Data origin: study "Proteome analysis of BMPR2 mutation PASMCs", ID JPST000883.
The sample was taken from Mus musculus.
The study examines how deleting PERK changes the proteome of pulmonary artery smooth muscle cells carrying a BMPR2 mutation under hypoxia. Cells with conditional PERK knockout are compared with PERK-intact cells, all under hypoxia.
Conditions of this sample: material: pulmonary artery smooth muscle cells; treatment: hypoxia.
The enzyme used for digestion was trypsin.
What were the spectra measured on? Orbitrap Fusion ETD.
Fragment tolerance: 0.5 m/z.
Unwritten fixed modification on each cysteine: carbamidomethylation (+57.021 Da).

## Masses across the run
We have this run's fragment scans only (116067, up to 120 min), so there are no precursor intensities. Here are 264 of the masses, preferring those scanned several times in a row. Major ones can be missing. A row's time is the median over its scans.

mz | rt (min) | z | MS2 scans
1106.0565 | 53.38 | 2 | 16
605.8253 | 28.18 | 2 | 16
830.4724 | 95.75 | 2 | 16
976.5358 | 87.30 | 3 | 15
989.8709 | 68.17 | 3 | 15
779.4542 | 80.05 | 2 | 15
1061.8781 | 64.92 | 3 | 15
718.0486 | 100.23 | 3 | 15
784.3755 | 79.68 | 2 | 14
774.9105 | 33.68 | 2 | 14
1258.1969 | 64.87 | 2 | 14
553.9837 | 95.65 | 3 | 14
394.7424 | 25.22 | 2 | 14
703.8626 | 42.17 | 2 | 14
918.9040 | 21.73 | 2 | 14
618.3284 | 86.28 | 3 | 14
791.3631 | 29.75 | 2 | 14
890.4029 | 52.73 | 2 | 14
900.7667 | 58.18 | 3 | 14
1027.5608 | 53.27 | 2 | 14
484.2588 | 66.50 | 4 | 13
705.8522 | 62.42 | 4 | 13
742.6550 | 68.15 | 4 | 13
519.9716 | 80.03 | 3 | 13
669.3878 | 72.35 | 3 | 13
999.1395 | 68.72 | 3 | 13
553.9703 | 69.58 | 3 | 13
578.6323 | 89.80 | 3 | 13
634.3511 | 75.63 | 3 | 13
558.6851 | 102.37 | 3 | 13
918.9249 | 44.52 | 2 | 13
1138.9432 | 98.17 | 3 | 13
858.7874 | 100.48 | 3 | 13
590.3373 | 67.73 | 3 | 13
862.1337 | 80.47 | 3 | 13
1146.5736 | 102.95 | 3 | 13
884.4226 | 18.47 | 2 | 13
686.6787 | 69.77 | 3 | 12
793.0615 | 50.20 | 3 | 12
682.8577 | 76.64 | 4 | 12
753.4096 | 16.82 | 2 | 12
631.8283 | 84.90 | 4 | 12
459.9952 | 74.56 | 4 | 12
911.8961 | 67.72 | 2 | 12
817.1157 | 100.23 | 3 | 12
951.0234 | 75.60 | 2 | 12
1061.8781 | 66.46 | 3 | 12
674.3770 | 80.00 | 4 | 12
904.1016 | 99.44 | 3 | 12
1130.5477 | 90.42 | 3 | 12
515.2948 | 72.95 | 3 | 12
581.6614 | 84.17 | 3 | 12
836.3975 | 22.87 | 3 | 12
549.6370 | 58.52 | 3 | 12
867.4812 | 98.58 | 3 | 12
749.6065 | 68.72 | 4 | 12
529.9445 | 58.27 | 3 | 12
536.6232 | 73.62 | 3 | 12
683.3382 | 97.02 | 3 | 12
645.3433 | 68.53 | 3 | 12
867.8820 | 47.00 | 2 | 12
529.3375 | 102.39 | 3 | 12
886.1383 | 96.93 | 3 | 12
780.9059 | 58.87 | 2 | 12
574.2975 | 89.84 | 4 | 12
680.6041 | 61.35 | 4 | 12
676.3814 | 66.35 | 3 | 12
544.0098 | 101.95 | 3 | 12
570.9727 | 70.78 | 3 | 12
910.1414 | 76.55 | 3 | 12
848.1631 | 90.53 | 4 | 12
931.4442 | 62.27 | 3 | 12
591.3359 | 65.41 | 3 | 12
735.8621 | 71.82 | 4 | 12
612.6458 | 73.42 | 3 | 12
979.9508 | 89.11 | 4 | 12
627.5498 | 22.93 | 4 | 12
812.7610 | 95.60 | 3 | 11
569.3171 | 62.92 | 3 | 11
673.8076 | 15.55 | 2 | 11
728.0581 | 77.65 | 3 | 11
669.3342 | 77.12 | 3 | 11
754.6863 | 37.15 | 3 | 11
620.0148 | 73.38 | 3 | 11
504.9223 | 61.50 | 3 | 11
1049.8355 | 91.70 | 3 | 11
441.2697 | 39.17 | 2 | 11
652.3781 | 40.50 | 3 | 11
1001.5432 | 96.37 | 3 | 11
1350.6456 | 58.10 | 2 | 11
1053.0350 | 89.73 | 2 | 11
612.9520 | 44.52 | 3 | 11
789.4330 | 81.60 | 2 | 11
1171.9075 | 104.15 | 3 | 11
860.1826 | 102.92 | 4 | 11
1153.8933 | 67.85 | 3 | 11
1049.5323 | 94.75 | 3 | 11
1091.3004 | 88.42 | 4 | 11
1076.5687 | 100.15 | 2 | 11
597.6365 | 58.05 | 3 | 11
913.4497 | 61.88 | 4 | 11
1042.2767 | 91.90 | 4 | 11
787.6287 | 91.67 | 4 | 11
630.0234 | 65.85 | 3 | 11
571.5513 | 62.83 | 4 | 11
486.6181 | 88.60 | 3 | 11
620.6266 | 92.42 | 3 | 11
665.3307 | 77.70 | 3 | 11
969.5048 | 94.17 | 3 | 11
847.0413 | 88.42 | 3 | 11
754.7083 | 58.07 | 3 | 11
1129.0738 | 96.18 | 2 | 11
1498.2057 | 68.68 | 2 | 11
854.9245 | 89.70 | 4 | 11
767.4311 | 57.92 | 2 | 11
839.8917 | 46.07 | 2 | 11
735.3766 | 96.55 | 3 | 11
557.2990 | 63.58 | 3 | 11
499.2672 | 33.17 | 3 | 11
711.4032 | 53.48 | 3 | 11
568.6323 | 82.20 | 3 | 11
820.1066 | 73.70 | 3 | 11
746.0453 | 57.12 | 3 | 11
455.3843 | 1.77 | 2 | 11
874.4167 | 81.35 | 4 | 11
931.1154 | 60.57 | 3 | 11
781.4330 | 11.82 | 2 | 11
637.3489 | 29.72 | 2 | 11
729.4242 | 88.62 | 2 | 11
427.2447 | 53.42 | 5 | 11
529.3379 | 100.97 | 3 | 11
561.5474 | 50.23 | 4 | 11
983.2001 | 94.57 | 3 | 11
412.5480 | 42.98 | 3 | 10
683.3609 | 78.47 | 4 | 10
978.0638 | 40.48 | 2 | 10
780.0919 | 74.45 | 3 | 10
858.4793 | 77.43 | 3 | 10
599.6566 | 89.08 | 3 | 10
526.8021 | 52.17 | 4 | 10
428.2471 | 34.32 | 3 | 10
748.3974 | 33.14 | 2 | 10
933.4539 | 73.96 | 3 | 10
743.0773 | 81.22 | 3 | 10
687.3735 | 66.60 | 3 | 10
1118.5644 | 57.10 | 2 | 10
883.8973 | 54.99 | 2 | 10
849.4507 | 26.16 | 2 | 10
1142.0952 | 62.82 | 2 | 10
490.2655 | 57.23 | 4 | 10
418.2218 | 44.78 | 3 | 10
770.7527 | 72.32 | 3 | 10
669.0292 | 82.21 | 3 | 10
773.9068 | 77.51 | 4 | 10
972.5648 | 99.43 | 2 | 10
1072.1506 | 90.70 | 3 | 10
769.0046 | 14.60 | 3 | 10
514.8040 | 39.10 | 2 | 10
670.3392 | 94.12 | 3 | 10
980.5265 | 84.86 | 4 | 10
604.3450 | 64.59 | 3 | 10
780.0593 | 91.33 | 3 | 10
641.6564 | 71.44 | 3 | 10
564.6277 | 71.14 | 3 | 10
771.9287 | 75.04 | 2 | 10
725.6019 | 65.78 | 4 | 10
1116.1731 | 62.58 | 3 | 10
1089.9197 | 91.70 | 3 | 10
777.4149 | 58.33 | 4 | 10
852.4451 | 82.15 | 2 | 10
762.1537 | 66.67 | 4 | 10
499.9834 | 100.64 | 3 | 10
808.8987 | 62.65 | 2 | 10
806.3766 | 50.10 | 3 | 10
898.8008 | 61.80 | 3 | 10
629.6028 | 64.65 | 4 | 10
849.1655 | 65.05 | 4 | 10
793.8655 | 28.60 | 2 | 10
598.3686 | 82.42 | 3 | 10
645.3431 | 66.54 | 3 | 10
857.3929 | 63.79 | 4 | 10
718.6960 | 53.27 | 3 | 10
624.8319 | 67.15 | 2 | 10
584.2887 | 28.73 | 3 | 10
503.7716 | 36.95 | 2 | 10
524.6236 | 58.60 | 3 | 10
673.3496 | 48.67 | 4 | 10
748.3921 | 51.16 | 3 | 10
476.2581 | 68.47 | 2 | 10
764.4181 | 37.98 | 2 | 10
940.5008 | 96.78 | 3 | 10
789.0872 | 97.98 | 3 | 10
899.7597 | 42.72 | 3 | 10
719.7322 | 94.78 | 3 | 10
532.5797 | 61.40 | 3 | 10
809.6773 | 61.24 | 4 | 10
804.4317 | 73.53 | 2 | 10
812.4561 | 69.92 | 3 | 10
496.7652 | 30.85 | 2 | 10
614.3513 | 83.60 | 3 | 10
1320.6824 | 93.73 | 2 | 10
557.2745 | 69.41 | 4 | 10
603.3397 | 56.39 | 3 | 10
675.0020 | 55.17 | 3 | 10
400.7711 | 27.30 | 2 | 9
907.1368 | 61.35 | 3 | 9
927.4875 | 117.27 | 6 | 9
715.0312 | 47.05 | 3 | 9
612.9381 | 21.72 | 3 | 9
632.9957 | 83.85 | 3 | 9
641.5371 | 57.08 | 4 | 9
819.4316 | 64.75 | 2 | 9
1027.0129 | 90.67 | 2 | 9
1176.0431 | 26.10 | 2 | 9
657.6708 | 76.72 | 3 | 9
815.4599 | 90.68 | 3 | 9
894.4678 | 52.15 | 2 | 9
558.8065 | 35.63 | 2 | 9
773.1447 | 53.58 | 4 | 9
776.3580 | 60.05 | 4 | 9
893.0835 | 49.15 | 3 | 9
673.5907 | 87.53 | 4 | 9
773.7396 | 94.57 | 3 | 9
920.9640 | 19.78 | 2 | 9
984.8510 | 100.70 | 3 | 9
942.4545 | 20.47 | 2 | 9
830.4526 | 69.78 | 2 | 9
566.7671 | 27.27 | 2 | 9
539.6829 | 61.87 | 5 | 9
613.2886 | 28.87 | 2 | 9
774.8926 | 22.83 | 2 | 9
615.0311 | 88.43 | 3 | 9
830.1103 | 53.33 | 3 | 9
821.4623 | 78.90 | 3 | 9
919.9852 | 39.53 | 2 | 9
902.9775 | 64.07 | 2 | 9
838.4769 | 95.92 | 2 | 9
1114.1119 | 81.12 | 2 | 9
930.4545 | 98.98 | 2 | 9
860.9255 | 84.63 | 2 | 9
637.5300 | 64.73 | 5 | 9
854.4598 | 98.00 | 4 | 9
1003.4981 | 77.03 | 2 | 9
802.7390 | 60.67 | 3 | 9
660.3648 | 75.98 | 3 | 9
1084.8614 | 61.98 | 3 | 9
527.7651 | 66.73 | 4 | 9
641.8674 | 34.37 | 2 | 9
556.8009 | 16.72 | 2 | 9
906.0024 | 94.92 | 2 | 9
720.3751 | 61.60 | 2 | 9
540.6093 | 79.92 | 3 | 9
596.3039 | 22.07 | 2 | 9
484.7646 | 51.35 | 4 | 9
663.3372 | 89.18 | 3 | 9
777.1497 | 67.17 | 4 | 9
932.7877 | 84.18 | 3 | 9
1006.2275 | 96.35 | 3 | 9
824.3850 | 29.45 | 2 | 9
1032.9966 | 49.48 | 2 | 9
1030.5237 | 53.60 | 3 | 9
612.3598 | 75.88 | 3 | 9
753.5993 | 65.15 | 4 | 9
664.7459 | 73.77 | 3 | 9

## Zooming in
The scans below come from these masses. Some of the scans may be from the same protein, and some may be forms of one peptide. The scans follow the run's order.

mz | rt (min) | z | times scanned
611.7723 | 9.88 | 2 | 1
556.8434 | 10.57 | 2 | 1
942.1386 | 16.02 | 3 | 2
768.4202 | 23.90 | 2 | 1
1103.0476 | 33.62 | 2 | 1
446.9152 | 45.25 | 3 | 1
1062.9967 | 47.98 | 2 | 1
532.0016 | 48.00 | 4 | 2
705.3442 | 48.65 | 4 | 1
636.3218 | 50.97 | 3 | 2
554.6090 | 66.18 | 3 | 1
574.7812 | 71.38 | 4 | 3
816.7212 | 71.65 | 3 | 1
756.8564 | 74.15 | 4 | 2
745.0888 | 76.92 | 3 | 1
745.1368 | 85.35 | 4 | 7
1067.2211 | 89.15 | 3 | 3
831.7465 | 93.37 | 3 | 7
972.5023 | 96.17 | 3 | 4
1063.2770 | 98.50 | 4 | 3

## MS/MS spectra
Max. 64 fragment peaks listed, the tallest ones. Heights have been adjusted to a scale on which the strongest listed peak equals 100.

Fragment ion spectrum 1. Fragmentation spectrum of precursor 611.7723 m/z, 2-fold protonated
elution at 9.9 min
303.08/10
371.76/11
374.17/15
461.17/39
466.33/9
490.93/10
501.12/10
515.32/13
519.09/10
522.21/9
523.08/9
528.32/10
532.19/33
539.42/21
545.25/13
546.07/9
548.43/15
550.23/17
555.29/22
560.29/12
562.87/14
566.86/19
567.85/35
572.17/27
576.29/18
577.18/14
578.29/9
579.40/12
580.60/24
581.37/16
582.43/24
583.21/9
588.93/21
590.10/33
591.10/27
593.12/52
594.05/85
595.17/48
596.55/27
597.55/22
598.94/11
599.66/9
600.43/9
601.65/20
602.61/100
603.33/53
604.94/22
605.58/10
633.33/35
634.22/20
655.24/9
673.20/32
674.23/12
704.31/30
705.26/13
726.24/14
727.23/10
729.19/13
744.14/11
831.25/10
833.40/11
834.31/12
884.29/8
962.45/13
Possible sequences: {"EMEEATASAQR": "99%"}
Source protein: Vacuolar protein sorting-associated protein 18 homolog (Vps18, Q8R307)
Assignments: 303.08 [y2], 374.17 [y3], 461.17 [y4], 501.12 [b4-H2O], 519.09 [b4], 532.19 [y5], 572.17 [b5-H2O], 590.10 [b5], 602.61 [precursor-H2O++], 633.33 [y6], 673.20 [b6-H2O], 674.23 [b6-H2O M+1], 704.31 [y7], 705.26 [y7 M+1], 831.25 [b8-H2O], 833.40 [y8], 962.45 [y9]

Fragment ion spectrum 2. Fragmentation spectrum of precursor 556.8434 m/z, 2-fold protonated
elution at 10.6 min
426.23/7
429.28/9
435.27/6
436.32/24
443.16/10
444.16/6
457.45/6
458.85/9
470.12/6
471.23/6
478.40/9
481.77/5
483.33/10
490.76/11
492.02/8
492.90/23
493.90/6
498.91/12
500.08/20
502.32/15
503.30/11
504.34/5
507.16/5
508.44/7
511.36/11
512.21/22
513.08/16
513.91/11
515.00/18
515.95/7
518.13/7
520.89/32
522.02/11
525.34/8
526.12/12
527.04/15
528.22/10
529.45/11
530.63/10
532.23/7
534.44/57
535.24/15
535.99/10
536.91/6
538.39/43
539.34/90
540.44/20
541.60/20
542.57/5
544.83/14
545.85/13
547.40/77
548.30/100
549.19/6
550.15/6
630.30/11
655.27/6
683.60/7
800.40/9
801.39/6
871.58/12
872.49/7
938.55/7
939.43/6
Possible sequences: {"KLAGLKPTER": "95%"}
Source protein: Vacuolar protein sorting-associated protein 18 homolog (Vps18, Q8R307)
Assignments: 436.32 [y8++], 483.33 [b5], 492.90 [y9++], 502.32 [y4], 548.30 [precursor-H2O++], 630.30 [y5], 800.40 [y7], 801.39 [y7 M+1], 871.58 [y8], 872.49 [y8 M+1], 938.55 [b9]

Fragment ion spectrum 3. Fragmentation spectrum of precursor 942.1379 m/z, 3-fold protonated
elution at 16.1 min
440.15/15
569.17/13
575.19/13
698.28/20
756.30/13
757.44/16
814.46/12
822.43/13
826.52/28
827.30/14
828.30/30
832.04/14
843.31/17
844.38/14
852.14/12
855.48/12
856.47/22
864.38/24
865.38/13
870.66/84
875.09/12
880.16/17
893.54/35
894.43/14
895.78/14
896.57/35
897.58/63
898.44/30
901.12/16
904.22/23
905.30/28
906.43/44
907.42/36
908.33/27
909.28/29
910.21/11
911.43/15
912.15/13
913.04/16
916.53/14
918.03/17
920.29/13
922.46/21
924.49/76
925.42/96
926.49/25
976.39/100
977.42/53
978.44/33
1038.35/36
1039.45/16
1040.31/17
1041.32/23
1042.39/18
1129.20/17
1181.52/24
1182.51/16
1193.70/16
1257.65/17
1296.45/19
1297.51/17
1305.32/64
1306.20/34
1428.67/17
Possible sequences: {"SKPVTSRPQSSEMLEQNVKEEHQR": "90%"}
Source protein: NADH dehydrogenase (Ubiquinone) flavoprotein 3 (Ndufv3, Q91WP8)
Assignments: 440.15 [y3], 569.17 [y4], 698.28 [y5], 826.52 [y6], 870.66 [y22+++], 893.54 [b16++], 922.46 [y15++], 925.42 [y7], 926.49 [y7 M+1], 1296.45 [y10 or y22-H2O++], 1305.32 [y22++]

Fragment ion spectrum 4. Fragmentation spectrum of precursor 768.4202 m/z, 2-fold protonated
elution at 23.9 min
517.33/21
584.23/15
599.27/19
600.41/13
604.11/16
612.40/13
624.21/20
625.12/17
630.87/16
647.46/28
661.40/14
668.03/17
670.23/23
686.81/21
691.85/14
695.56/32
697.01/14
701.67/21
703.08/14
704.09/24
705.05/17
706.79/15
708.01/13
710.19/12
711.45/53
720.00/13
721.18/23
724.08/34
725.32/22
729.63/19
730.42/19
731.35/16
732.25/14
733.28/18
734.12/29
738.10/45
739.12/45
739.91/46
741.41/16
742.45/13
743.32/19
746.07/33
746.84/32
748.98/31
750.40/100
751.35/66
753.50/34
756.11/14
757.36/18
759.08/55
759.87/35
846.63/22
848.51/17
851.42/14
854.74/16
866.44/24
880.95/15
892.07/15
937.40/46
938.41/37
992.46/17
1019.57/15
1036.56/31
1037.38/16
Possible sequences: {"LEEKVAAYDKLEK": "99%"}
Source protein: Myosin-9 (Myh9, Q8VDD5)
Assignments: 517.33 [y4], 599.27 [b5], 647.46 [y11++], 670.23 [b6], 695.56 [b12++], 741.41 [b7], 759.08 [precursor-H2O++], 866.44 [y7], 937.40 [y8], 1019.57 [b9 or y9-NH3], 1036.56 [y9], 1037.38 [y9 M+1]

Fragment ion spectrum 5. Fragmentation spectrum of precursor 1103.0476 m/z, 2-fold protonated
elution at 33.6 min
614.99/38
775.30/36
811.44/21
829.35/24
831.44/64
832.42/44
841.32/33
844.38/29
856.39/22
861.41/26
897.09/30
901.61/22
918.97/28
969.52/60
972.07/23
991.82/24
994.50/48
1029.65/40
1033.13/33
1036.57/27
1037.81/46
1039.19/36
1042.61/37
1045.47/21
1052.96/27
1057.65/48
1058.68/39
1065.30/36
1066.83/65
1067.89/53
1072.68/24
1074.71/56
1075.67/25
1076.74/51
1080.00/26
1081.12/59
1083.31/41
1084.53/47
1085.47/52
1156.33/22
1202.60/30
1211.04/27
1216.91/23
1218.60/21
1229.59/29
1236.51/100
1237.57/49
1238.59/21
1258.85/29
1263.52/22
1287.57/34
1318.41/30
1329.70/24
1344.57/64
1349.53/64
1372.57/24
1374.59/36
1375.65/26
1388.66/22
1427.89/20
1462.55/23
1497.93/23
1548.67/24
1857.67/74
Possible sequences: {"KLEEDQIIMEDQNCKLAK": "99%"}
Source protein: Myosin-9 (Myh9, Q8VDD5)
Assignments: 844.38 [y7-NH3 or y14-H2O++], 856.39 [b7], 861.41 [y7], 969.52 [b8], 994.50 [b16++], 1039.19 [y17++], 1218.60 [y10-H2O], 1229.59 [b10], 1236.51 [y10], 1237.57 [y10 M+1], 1344.57 [b11], 1349.53 [y11], 1462.55 [y12]

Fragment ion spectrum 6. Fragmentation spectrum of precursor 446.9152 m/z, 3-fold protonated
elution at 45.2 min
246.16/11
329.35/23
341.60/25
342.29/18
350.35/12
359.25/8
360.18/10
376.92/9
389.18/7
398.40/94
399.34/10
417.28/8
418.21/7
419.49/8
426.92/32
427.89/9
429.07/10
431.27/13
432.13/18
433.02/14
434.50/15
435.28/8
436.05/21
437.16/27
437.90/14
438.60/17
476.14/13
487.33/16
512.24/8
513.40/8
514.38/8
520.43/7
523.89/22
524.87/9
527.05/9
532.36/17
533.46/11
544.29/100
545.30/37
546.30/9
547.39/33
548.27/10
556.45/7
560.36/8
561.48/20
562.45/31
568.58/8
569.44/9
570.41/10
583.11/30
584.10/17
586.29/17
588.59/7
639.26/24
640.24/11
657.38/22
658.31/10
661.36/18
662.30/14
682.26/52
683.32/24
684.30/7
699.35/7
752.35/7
Possible sequences: {"HSVGMAVLGQIAR": "99%"}
Source protein: Probable peptidyl-tRNA hydrolase (Ptrh1, Q8BW00)
Assignments: 246.16 [y2], 329.35 [y6++], 341.60 [b7++], 359.25 [y3], 389.18 [b8-H2O++], 398.40 [b8++], 426.92 [b9++], 487.33 [y4], 512.24 [b5], 544.29 [y5], 545.30 [y5 M+1], 547.39 [b11++], 583.11 [b12++ or b6], 657.38 [y6], 658.31 [y6 M+1], 682.26 [b7], 683.32 [b7 M+1]

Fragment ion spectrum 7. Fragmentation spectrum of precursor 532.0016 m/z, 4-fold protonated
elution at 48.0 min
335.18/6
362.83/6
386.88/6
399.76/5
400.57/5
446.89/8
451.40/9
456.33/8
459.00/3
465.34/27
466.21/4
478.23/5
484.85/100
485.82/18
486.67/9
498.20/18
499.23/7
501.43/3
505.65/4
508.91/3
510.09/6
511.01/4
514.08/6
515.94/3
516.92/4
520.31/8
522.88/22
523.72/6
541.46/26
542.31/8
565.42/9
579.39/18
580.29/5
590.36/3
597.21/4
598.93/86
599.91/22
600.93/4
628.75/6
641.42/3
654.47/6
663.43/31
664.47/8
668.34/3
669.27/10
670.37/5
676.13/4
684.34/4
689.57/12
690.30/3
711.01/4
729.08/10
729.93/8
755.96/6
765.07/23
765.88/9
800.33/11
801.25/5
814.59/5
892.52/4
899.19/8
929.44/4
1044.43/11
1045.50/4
Possible sequences: {"VVHAFDMEDLGDKAVYCR": "99%"}
Source protein: CDGSH iron-sulfur domain-containing protein 1 (Cisd1, Q91WS0)
Assignments: 456.33 [y7++ or b8-H2O++], 465.34 [b8++], 484.85 [y8++], 498.20 [y3], 499.23 [y3 M+1], 522.88 [b9++], 541.46 [y9++], 579.39 [b10++], 597.21 [y4], 598.93 [y10++], 663.43 [y11++], 668.34 [y5], 669.27 [b6], 670.37 [b6 M+1], 729.08 [y12++], 765.07 [b14++], 800.33 [b7], 801.25 [b7 M+1], 814.59 [b15++], 929.44 [b8], 1044.43 [b9], 1045.50 [b9 M+1]

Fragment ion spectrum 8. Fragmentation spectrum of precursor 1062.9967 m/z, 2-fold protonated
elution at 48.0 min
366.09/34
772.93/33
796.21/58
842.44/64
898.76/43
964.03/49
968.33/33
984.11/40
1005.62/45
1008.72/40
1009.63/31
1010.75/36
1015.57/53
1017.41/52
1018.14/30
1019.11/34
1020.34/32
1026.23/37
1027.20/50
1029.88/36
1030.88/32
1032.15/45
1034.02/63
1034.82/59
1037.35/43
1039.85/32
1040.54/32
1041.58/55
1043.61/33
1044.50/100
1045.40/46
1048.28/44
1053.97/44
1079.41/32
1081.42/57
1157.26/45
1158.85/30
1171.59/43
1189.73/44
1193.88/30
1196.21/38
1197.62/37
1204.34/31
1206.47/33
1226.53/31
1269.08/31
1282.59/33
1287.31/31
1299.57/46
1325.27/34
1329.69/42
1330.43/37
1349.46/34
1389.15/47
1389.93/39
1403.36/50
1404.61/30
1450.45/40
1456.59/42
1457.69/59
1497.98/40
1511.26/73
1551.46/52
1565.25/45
Possible sequences: {"VVHAFDMEDLGDKAVYCR": "90%"}
Source protein: CDGSH iron-sulfur domain-containing protein 1 (Cisd1, Q91WS0)
Assignments: 796.21 [y6], 964.03 [y16++], 968.33 [y8], 1053.97 [precursor-H2O++], 1081.42 [y9], 1325.27 [y11], 1456.59 [y12], 1457.69 [b13]

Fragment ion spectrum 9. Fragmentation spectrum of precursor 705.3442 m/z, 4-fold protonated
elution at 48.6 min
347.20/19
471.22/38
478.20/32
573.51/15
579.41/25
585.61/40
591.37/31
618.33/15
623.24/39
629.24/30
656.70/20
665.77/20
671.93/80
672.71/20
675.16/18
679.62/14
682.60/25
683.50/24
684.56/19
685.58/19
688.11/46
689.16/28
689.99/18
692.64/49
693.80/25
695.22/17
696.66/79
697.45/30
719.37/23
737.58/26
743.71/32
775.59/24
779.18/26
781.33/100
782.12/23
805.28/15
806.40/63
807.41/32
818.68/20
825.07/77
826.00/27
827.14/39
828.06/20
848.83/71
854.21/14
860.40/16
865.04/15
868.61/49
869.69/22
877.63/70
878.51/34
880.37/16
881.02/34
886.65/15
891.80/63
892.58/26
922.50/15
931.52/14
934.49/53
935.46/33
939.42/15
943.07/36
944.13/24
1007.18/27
Possible sequences: {"EKHLAAENRLTEMETMQSQLMAEK": "99%"}
Source protein: Myosin-9 (Myh9, Q8VDD5)
Assignments: 347.20 [y3], 478.20 [y4], 579.41 [b5], 585.61 [b15+++], 591.37 [y5], 629.24 [b16+++], 671.93 [b17+++], 719.37 [y6], 781.33 [b20+++], 806.40 [y7], 807.41 [y7 M+1], 825.07 [b21+++], 827.14 [b14++], 877.63 [b15++], 934.49 [y8], 935.46 [y8 M+1], 943.07 [b16++], 1007.18 [b17++]

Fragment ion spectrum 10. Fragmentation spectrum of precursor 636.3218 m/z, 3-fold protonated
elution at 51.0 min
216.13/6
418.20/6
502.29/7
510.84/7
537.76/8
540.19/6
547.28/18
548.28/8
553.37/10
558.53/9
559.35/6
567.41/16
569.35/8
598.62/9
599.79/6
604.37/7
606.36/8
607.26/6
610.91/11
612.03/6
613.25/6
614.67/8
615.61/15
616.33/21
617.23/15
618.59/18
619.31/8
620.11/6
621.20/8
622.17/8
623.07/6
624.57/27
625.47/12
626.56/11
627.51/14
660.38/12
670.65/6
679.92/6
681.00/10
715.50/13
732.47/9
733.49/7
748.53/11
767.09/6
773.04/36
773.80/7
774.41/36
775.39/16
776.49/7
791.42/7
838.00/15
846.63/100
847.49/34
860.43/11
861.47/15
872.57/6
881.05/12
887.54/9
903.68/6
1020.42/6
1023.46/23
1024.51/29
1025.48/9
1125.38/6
Possible sequences: {"IDQYQKKVMHSWTDK": "50%"}
Source protein: Protein FAM186A (FAM186A, Q9D9R9), if the peptide is right
Assignments: 619.31 [y5-NH3], 627.51 [b10-H2O++], 679.92 [b11++], 773.04 [b12++], 881.05 [b14++]

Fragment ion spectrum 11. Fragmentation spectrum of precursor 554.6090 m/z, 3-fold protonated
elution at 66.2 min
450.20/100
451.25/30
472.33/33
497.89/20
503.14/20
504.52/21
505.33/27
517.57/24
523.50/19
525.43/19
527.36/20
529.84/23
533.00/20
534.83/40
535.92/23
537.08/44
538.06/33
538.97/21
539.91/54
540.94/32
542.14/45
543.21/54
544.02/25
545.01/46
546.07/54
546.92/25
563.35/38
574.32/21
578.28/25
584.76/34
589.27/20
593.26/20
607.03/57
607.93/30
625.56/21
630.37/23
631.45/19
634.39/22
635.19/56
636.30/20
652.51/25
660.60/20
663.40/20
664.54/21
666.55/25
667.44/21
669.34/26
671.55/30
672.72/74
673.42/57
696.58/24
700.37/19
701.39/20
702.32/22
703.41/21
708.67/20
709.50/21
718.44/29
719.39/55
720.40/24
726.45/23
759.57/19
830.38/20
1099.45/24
Possible sequences: {"GVINMGSYNYLGFAR": "90%"}
Source protein: Serine palmitoyltransferase 2 (Sptlc2, P97363)
Assignments: 450.20 [y4], 451.25 [y4 M+1], 546.07 [y9++], 563.35 [y5], 574.32 [y10++], 607.03 [b11++], 635.19 [b12++], 726.45 [y6], 1099.45 [b10]

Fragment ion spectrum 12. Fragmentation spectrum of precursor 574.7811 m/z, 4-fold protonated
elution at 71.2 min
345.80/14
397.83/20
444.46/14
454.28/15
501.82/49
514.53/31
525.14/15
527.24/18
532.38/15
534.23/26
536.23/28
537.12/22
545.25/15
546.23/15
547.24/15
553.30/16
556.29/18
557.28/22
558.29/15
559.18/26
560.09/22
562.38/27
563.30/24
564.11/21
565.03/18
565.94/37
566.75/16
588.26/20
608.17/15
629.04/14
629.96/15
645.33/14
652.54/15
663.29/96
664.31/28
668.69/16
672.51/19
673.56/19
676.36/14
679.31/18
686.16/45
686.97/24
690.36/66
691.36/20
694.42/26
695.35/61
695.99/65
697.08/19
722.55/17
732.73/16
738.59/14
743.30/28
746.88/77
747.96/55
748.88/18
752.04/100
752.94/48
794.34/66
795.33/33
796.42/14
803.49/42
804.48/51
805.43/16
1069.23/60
Possible sequences: {"LLEDRVAEFTTNLMEEEEK": "90%"}
Source protein: Myosin-9 (Myh9, Q8VDD5)
Assignments: 397.83 [y6++], 534.23 [y4], 645.33 [y5-H2O], 663.29 [y5], 664.31 [y5 M+1], 686.16 [y11++], 695.35 [b12++], 752.04 [b13++], 794.34 [y6], 795.33 [y6 M+1]

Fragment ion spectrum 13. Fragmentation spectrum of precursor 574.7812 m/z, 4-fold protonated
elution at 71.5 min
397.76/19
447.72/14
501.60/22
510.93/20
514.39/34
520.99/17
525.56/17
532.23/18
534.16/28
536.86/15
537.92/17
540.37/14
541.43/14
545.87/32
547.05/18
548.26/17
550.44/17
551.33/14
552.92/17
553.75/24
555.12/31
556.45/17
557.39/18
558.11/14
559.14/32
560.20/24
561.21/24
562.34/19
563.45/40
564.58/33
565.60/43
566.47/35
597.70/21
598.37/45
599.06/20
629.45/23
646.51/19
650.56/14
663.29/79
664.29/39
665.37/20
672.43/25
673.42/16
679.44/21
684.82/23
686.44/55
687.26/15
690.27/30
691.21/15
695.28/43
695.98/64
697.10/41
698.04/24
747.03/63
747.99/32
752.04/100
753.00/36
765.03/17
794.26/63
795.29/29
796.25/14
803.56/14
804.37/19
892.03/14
The same precursor as scan 12 and at about the same time. The peaks in common include scan 12's b12++, b13++, y4, y5 and y6.
Possible sequences: {"LLEDRVAEFTTNLMEEEEK": "90%"}
Source protein: Myosin-9 (Myh9, Q8VDD5)
Assignments: 534.16 [y4], 663.29 [y5], 664.29 [y5 M+1], 695.28 [b12++], 752.04 [b13++], 794.26 [y6], 795.29 [y6 M+1]

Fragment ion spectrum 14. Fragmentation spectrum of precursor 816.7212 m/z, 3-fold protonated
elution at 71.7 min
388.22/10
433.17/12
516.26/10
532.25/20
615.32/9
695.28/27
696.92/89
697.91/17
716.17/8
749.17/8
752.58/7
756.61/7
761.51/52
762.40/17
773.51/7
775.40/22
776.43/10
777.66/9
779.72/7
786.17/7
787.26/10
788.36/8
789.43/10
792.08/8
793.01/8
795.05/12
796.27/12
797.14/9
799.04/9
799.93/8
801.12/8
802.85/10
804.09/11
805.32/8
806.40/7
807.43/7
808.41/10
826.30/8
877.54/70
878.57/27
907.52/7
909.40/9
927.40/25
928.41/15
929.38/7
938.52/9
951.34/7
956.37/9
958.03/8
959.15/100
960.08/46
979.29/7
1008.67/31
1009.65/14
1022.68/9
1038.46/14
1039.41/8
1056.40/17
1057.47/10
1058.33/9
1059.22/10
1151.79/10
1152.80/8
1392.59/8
Possible sequences: {"GFEVVYMTEPIDEYCVQQLK": "99%"}
Source protein: Heat shock protein HSP 90-beta (Hsp90ab1, P11499)
Assignments: 388.22 [y3], 433.17 [b4], 516.26 [y4], 532.25 [b5], 615.32 [y5], 695.28 [b6], 696.92 [y11++], 752.58 [y12-H2O++], 761.51 [y12++], 775.40 [y6], 776.43 [y6 M+1], 802.85 [y13-H2O++], 808.41 [b7-H2O], 826.30 [b7], 877.54 [y14++], 909.40 [b8-H2O], 927.40 [b8], 928.41 [b8 M+1], 938.52 [y7], 958.03 [b16-H2O++], 959.15 [y15++], 1008.67 [y16++], 1038.46 [b9-H2O], 1039.41 [b9-H2O M+1], 1056.40 [b9], 1057.47 [b9 M+1], 1151.79 [b19++], 1392.59 [y11]

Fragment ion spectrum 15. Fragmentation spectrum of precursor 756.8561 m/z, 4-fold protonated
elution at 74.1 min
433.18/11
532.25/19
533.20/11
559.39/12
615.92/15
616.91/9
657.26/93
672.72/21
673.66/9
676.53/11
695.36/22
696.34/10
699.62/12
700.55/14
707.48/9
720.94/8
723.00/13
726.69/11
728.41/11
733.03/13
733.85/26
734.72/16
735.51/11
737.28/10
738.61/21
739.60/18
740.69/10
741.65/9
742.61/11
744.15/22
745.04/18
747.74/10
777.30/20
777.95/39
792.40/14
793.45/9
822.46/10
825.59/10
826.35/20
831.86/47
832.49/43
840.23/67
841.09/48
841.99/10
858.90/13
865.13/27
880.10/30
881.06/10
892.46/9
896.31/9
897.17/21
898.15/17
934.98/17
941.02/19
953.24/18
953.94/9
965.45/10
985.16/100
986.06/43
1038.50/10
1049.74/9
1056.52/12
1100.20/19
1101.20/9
Relative to scan 14, the neutral mass is about 576.25 Da heavier. Shared peaks include that scan's b4, b5, b6, b7 and b9. Moved by the same mass, divided by the ion's charge: scan 14's y11++ to 985.16 (y16++ here), y12++ to 1049.74 (y17++ here).
Possible sequences: {"GFEVVYMTEPIDEYCVQQLKEFDGK": "99%"}
Source protein: Heat shock protein HSP 90-beta (Hsp90ab1, P11499)
Assignments: 433.18 [b4], 532.25 [b5], 657.26 [y16+++], 695.36 [b6], 696.34 [b6 M+1], 822.46 [y13++], 826.35 [b7], 831.86 [y20+++], 880.10 [y14++], 985.16 [y16++], 1049.74 [y17++], 1056.52 [b9], 1100.20 [y18++]

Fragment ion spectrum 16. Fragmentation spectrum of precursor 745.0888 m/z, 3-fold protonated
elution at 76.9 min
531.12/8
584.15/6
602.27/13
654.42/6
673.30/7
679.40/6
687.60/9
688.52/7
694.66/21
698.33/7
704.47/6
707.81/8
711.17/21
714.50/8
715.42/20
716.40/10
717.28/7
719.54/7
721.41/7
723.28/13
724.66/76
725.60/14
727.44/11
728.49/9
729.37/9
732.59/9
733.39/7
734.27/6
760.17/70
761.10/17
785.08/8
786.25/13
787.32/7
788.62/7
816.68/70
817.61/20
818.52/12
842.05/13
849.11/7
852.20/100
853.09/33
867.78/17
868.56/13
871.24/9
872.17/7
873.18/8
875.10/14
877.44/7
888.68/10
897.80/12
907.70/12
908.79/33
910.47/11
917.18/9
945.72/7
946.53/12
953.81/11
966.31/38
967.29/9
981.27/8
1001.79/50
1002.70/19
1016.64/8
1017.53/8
Possible sequences: {"CAADLALAPLGDAQLVLLRPR": "90%"}
Source protein: Probable peptidyl-tRNA hydrolase (Ptrh1, Q8BW00)
Assignments: 531.12 [b5], 602.27 [b6], 654.42 [y5], 715.42 [b7], 716.40 [b7 M+1], 724.66 [y13++], 760.17 [y14++], 786.25 [b8], 787.32 [b8 M+1], 816.68 [y15++], 852.20 [y16++], 908.79 [y17++], 966.31 [y18++], 1001.79 [y19++]

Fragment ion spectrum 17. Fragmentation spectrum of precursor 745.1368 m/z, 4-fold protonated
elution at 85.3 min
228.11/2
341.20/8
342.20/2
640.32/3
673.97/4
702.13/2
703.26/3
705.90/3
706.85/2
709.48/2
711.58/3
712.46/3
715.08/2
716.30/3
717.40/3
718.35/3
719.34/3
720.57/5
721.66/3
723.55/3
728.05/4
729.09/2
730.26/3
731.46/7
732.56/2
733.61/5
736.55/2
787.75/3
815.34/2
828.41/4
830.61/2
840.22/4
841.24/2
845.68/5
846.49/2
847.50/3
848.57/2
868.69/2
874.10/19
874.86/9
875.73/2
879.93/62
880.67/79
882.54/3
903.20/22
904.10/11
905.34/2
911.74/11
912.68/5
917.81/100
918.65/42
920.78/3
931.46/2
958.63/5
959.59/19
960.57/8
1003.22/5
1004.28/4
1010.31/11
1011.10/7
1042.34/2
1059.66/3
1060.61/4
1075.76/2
Possible sequences: {"NIIPFDQMTIDDLNEIFPETKLDKK": "99%"}
Source protein: ATP synthase peripheral stalk subunit d, mitochondrial (Atp5pd, Q9DCX2)
Assignments: 228.11 [b2], 341.20 [b3], 731.46 [y12++], 828.41 [b7], 845.68 [y14++], 874.10 [y22-H2O+++], 879.93 [y22+++], 880.67 [b15++], 903.20 [y15++], 911.74 [y23-H2O+++], 917.81 [y23+++], 958.63 [y8], 959.59 [b8 or y16++], 1010.31 [y17++], 1060.61 [b9], 1075.76 [y18++]

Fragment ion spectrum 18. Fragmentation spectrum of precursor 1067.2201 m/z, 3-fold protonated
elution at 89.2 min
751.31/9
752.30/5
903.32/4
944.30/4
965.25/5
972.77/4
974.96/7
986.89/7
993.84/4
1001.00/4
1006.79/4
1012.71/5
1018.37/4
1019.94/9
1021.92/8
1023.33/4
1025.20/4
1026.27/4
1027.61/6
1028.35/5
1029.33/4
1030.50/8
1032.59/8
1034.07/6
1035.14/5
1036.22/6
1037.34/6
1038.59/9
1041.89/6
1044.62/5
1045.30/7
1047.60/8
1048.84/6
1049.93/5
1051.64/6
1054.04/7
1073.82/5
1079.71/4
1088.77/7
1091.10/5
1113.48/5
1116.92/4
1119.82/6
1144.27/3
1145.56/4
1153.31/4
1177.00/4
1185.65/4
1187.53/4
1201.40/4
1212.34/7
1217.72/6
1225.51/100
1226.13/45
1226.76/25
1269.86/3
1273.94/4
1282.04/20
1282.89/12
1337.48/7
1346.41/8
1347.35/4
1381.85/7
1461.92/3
Possible sequences: {"FMCAQLPNPVLDSISIIDTPGILSGEKQR": "90%"}
Source protein: EH domain-containing protein 1 (Ehd1, Q9WVK4)
Assignments: 751.31 [b6], 752.30 [b6 M+1], 1185.65 [y11], 1225.51 [y23++], 1282.04 [y24++]

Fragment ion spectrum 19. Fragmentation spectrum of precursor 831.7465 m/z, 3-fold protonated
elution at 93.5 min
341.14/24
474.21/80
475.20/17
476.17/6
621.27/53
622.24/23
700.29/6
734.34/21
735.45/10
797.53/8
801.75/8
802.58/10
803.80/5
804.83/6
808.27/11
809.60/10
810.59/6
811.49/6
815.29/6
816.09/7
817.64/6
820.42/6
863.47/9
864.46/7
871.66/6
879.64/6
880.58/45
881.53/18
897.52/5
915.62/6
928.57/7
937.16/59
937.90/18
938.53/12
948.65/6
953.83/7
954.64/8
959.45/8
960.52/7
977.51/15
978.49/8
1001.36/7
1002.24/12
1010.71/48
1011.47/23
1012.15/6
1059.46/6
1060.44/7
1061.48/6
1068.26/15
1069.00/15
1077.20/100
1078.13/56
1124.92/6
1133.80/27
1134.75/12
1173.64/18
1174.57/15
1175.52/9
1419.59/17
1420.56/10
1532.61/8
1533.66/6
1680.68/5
Relative to scan 17, the neutral mass is about 484.30 Da lighter. Recurring here: scan 17's b3, b9 and b15++. Moved by the same mass: that scan's y8 to 474.21 (y4 here).
Possible sequences: {"NIIPFDQMTIDDLNEIFPETK": "99%"}
Source protein: ATP synthase peripheral stalk subunit d, mitochondrial (Atp5pd, Q9DCX2)
Assignments: 341.14 [b3], 474.21 [y4], 475.20 [y4 M+1], 621.27 [y5], 622.24 [y5 M+1], 700.29 [b6], 734.34 [y6], 735.45 [y6 M+1], 816.09 [b14++], 863.47 [y7], 880.58 [b15++], 897.52 [y15++], 937.16 [b16++], 977.51 [y8], 978.49 [y8 M+1], 1001.36 [b17-H2O++], 1010.71 [b17++], 1059.46 [b18++], 1060.44 [b9], 1061.48 [b9 M+1], 1077.20 [y18++], 1133.80 [y19++], 1173.64 [b10], 1174.57 [b10 M+1]

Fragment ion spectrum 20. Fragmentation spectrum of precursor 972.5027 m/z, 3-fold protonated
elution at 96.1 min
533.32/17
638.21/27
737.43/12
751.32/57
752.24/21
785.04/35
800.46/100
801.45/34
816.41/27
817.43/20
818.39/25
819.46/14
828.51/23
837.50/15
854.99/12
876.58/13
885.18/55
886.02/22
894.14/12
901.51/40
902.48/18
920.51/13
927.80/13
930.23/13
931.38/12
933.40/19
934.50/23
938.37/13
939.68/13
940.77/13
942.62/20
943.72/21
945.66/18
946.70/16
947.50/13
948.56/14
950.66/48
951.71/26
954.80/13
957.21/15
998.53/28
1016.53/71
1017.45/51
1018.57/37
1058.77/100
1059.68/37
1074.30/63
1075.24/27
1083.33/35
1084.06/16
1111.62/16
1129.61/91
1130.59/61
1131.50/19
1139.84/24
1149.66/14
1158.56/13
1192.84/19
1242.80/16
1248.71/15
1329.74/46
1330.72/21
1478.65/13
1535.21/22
Relative to scan 18, the neutral mass is about 284.15 Da lighter. The peaks in common include that scan's b6. Moved by the same mass, divided by the ion's charge: scan 18's y11 to 901.51 (y9 here), y23++ to 1083.33 (y21++ here), y24++ to 1139.84 (y22++ here).
Possible sequences: {"FMCAQLPNPVLDSISIIDTPGILSGEK": "90%"}
Source protein: EH domain-containing protein 1 (Ehd1, Q9WVK4)
Assignments: 533.32 [y5], 638.21 [b5], 737.43 [b13++], 751.32 [b6], 752.24 [b6 M+1], 785.04 [b14-H2O++], 800.46 [y8], 801.45 [y8 M+1], 828.51 [b15-H2O++], 837.50 [b15++], 885.18 [b16-H2O++], 894.14 [b16++], 901.51 [y9], 902.48 [y9 M+1], 950.66 [b17++], 998.53 [y10-H2O], 1016.53 [y10], 1017.45 [y10 M+1], 1058.77 [b19++], 1083.33 [y21++], 1111.62 [y11-H2O], 1129.61 [y11], 1130.59 [y11 M+1], 1139.84 [y22++], 1158.56 [b10], 1242.80 [y12], 1248.71 [b23++], 1329.74 [y13], 1330.72 [y13 M+1]

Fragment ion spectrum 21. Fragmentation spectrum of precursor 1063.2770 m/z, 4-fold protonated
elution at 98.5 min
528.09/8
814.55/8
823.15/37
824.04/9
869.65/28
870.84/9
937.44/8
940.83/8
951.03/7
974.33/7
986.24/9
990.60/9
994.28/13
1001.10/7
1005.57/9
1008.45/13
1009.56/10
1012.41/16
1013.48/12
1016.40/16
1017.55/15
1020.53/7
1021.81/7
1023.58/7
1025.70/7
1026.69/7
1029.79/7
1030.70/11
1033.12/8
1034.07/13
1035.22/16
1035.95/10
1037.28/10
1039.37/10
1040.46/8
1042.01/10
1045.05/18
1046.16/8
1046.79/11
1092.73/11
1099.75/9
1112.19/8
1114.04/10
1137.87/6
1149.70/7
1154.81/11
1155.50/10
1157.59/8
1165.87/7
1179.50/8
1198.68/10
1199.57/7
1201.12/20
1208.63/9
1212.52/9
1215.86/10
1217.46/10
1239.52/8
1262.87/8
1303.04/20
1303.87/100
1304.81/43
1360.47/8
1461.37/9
Possible sequences: unassigned

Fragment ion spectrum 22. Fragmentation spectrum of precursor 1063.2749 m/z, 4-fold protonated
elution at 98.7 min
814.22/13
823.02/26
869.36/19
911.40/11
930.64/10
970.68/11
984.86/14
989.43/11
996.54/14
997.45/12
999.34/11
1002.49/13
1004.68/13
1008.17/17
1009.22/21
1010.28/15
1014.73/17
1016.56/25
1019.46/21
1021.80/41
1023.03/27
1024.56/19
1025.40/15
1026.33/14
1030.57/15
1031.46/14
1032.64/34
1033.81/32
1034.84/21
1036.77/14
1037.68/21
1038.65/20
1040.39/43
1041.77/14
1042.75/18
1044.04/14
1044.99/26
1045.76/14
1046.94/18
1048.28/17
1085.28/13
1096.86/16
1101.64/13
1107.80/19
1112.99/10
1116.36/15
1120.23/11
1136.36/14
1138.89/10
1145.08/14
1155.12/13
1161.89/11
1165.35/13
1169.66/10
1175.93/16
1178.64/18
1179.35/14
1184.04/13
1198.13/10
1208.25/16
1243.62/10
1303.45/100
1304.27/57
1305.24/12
Possible sequences: no reliable match

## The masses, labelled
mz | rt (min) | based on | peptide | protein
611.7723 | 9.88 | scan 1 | EMEEATASAQR | Vps18
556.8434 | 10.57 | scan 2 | KLAGLKPTER | Vps18
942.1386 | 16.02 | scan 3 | SKPVTSRPQSSEMLEQNVKEEHQR | Ndufv3
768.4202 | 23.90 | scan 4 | LEEKVAAYDKLEK | Myh9
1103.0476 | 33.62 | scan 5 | KLEEDQIIMEDQNCKLAK | Myh9
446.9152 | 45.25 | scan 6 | HSVGMAVLGQIAR | Ptrh1
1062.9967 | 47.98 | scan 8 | VVHAFDMEDLGDKAVYCR | Cisd1
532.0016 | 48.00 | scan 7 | VVHAFDMEDLGDKAVYCR | Cisd1
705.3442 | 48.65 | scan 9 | EKHLAAENRLTEMETMQSQLMAEK | Myh9
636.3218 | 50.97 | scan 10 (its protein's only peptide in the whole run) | IDQYQKKVMHSWTDK (uncertain) | FAM186A, if the peptide is right (rests on one peptide)
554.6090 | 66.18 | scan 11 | GVINMGSYNYLGFAR | Sptlc2
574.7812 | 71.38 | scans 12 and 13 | LLEDRVAEFTTNLMEEEEK | Myh9
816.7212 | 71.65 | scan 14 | GFEVVYMTEPIDEYCVQQLK | Hsp90ab1
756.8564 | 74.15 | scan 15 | GFEVVYMTEPIDEYCVQQLKEFDGK | Hsp90ab1
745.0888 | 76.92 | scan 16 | CAADLALAPLGDAQLVLLRPR | Ptrh1
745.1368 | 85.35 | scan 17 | NIIPFDQMTIDDLNEIFPETKLDKK | Atp5pd
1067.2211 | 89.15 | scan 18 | FMCAQLPNPVLDSISIIDTPGILSGEKQR | Ehd1
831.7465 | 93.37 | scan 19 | NIIPFDQMTIDDLNEIFPETK | Atp5pd
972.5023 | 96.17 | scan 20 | FMCAQLPNPVLDSISIIDTPGILSGEK | Ehd1
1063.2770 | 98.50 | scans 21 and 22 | unassigned | -

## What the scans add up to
- Scans 1 and 2: 2 peptides of Vacuolar protein sorting-associated protein 18 homolog (Vps18, Q8R307). These scans cover residues 476-485 and 822-832 of its 973 residues.
- Scans 4, 5, 9, 12 and 13: 4 peptides of Myosin-9 (Myh9, Q8VDD5). These scans cover residues 859-882, 975-992, 996-1014 and 1401-1413 of its 1960 residues.
- Scans 6 and 16: 2 peptides of Probable peptidyl-tRNA hydrolase (Ptrh1, Q8BW00). These scans cover residues 36-48 and 62-82 of its 204 residues.
- Scans 14 and 15: 2 peptides of Heat shock protein HSP 90-beta (Hsp90ab1, P11499). These scans cover residues 507-531 of its 724 residues.
- Scans 17 and 19: 2 peptides of ATP synthase peripheral stalk subunit d, mitochondrial (Atp5pd, Q9DCX2). These scans cover residues 124-148 of its 161 residues.
- Scans 18 and 20: 2 peptides of EH domain-containing protein 1 (Ehd1, Q9WVK4). These scans cover residues 136-164 of its 534 residues.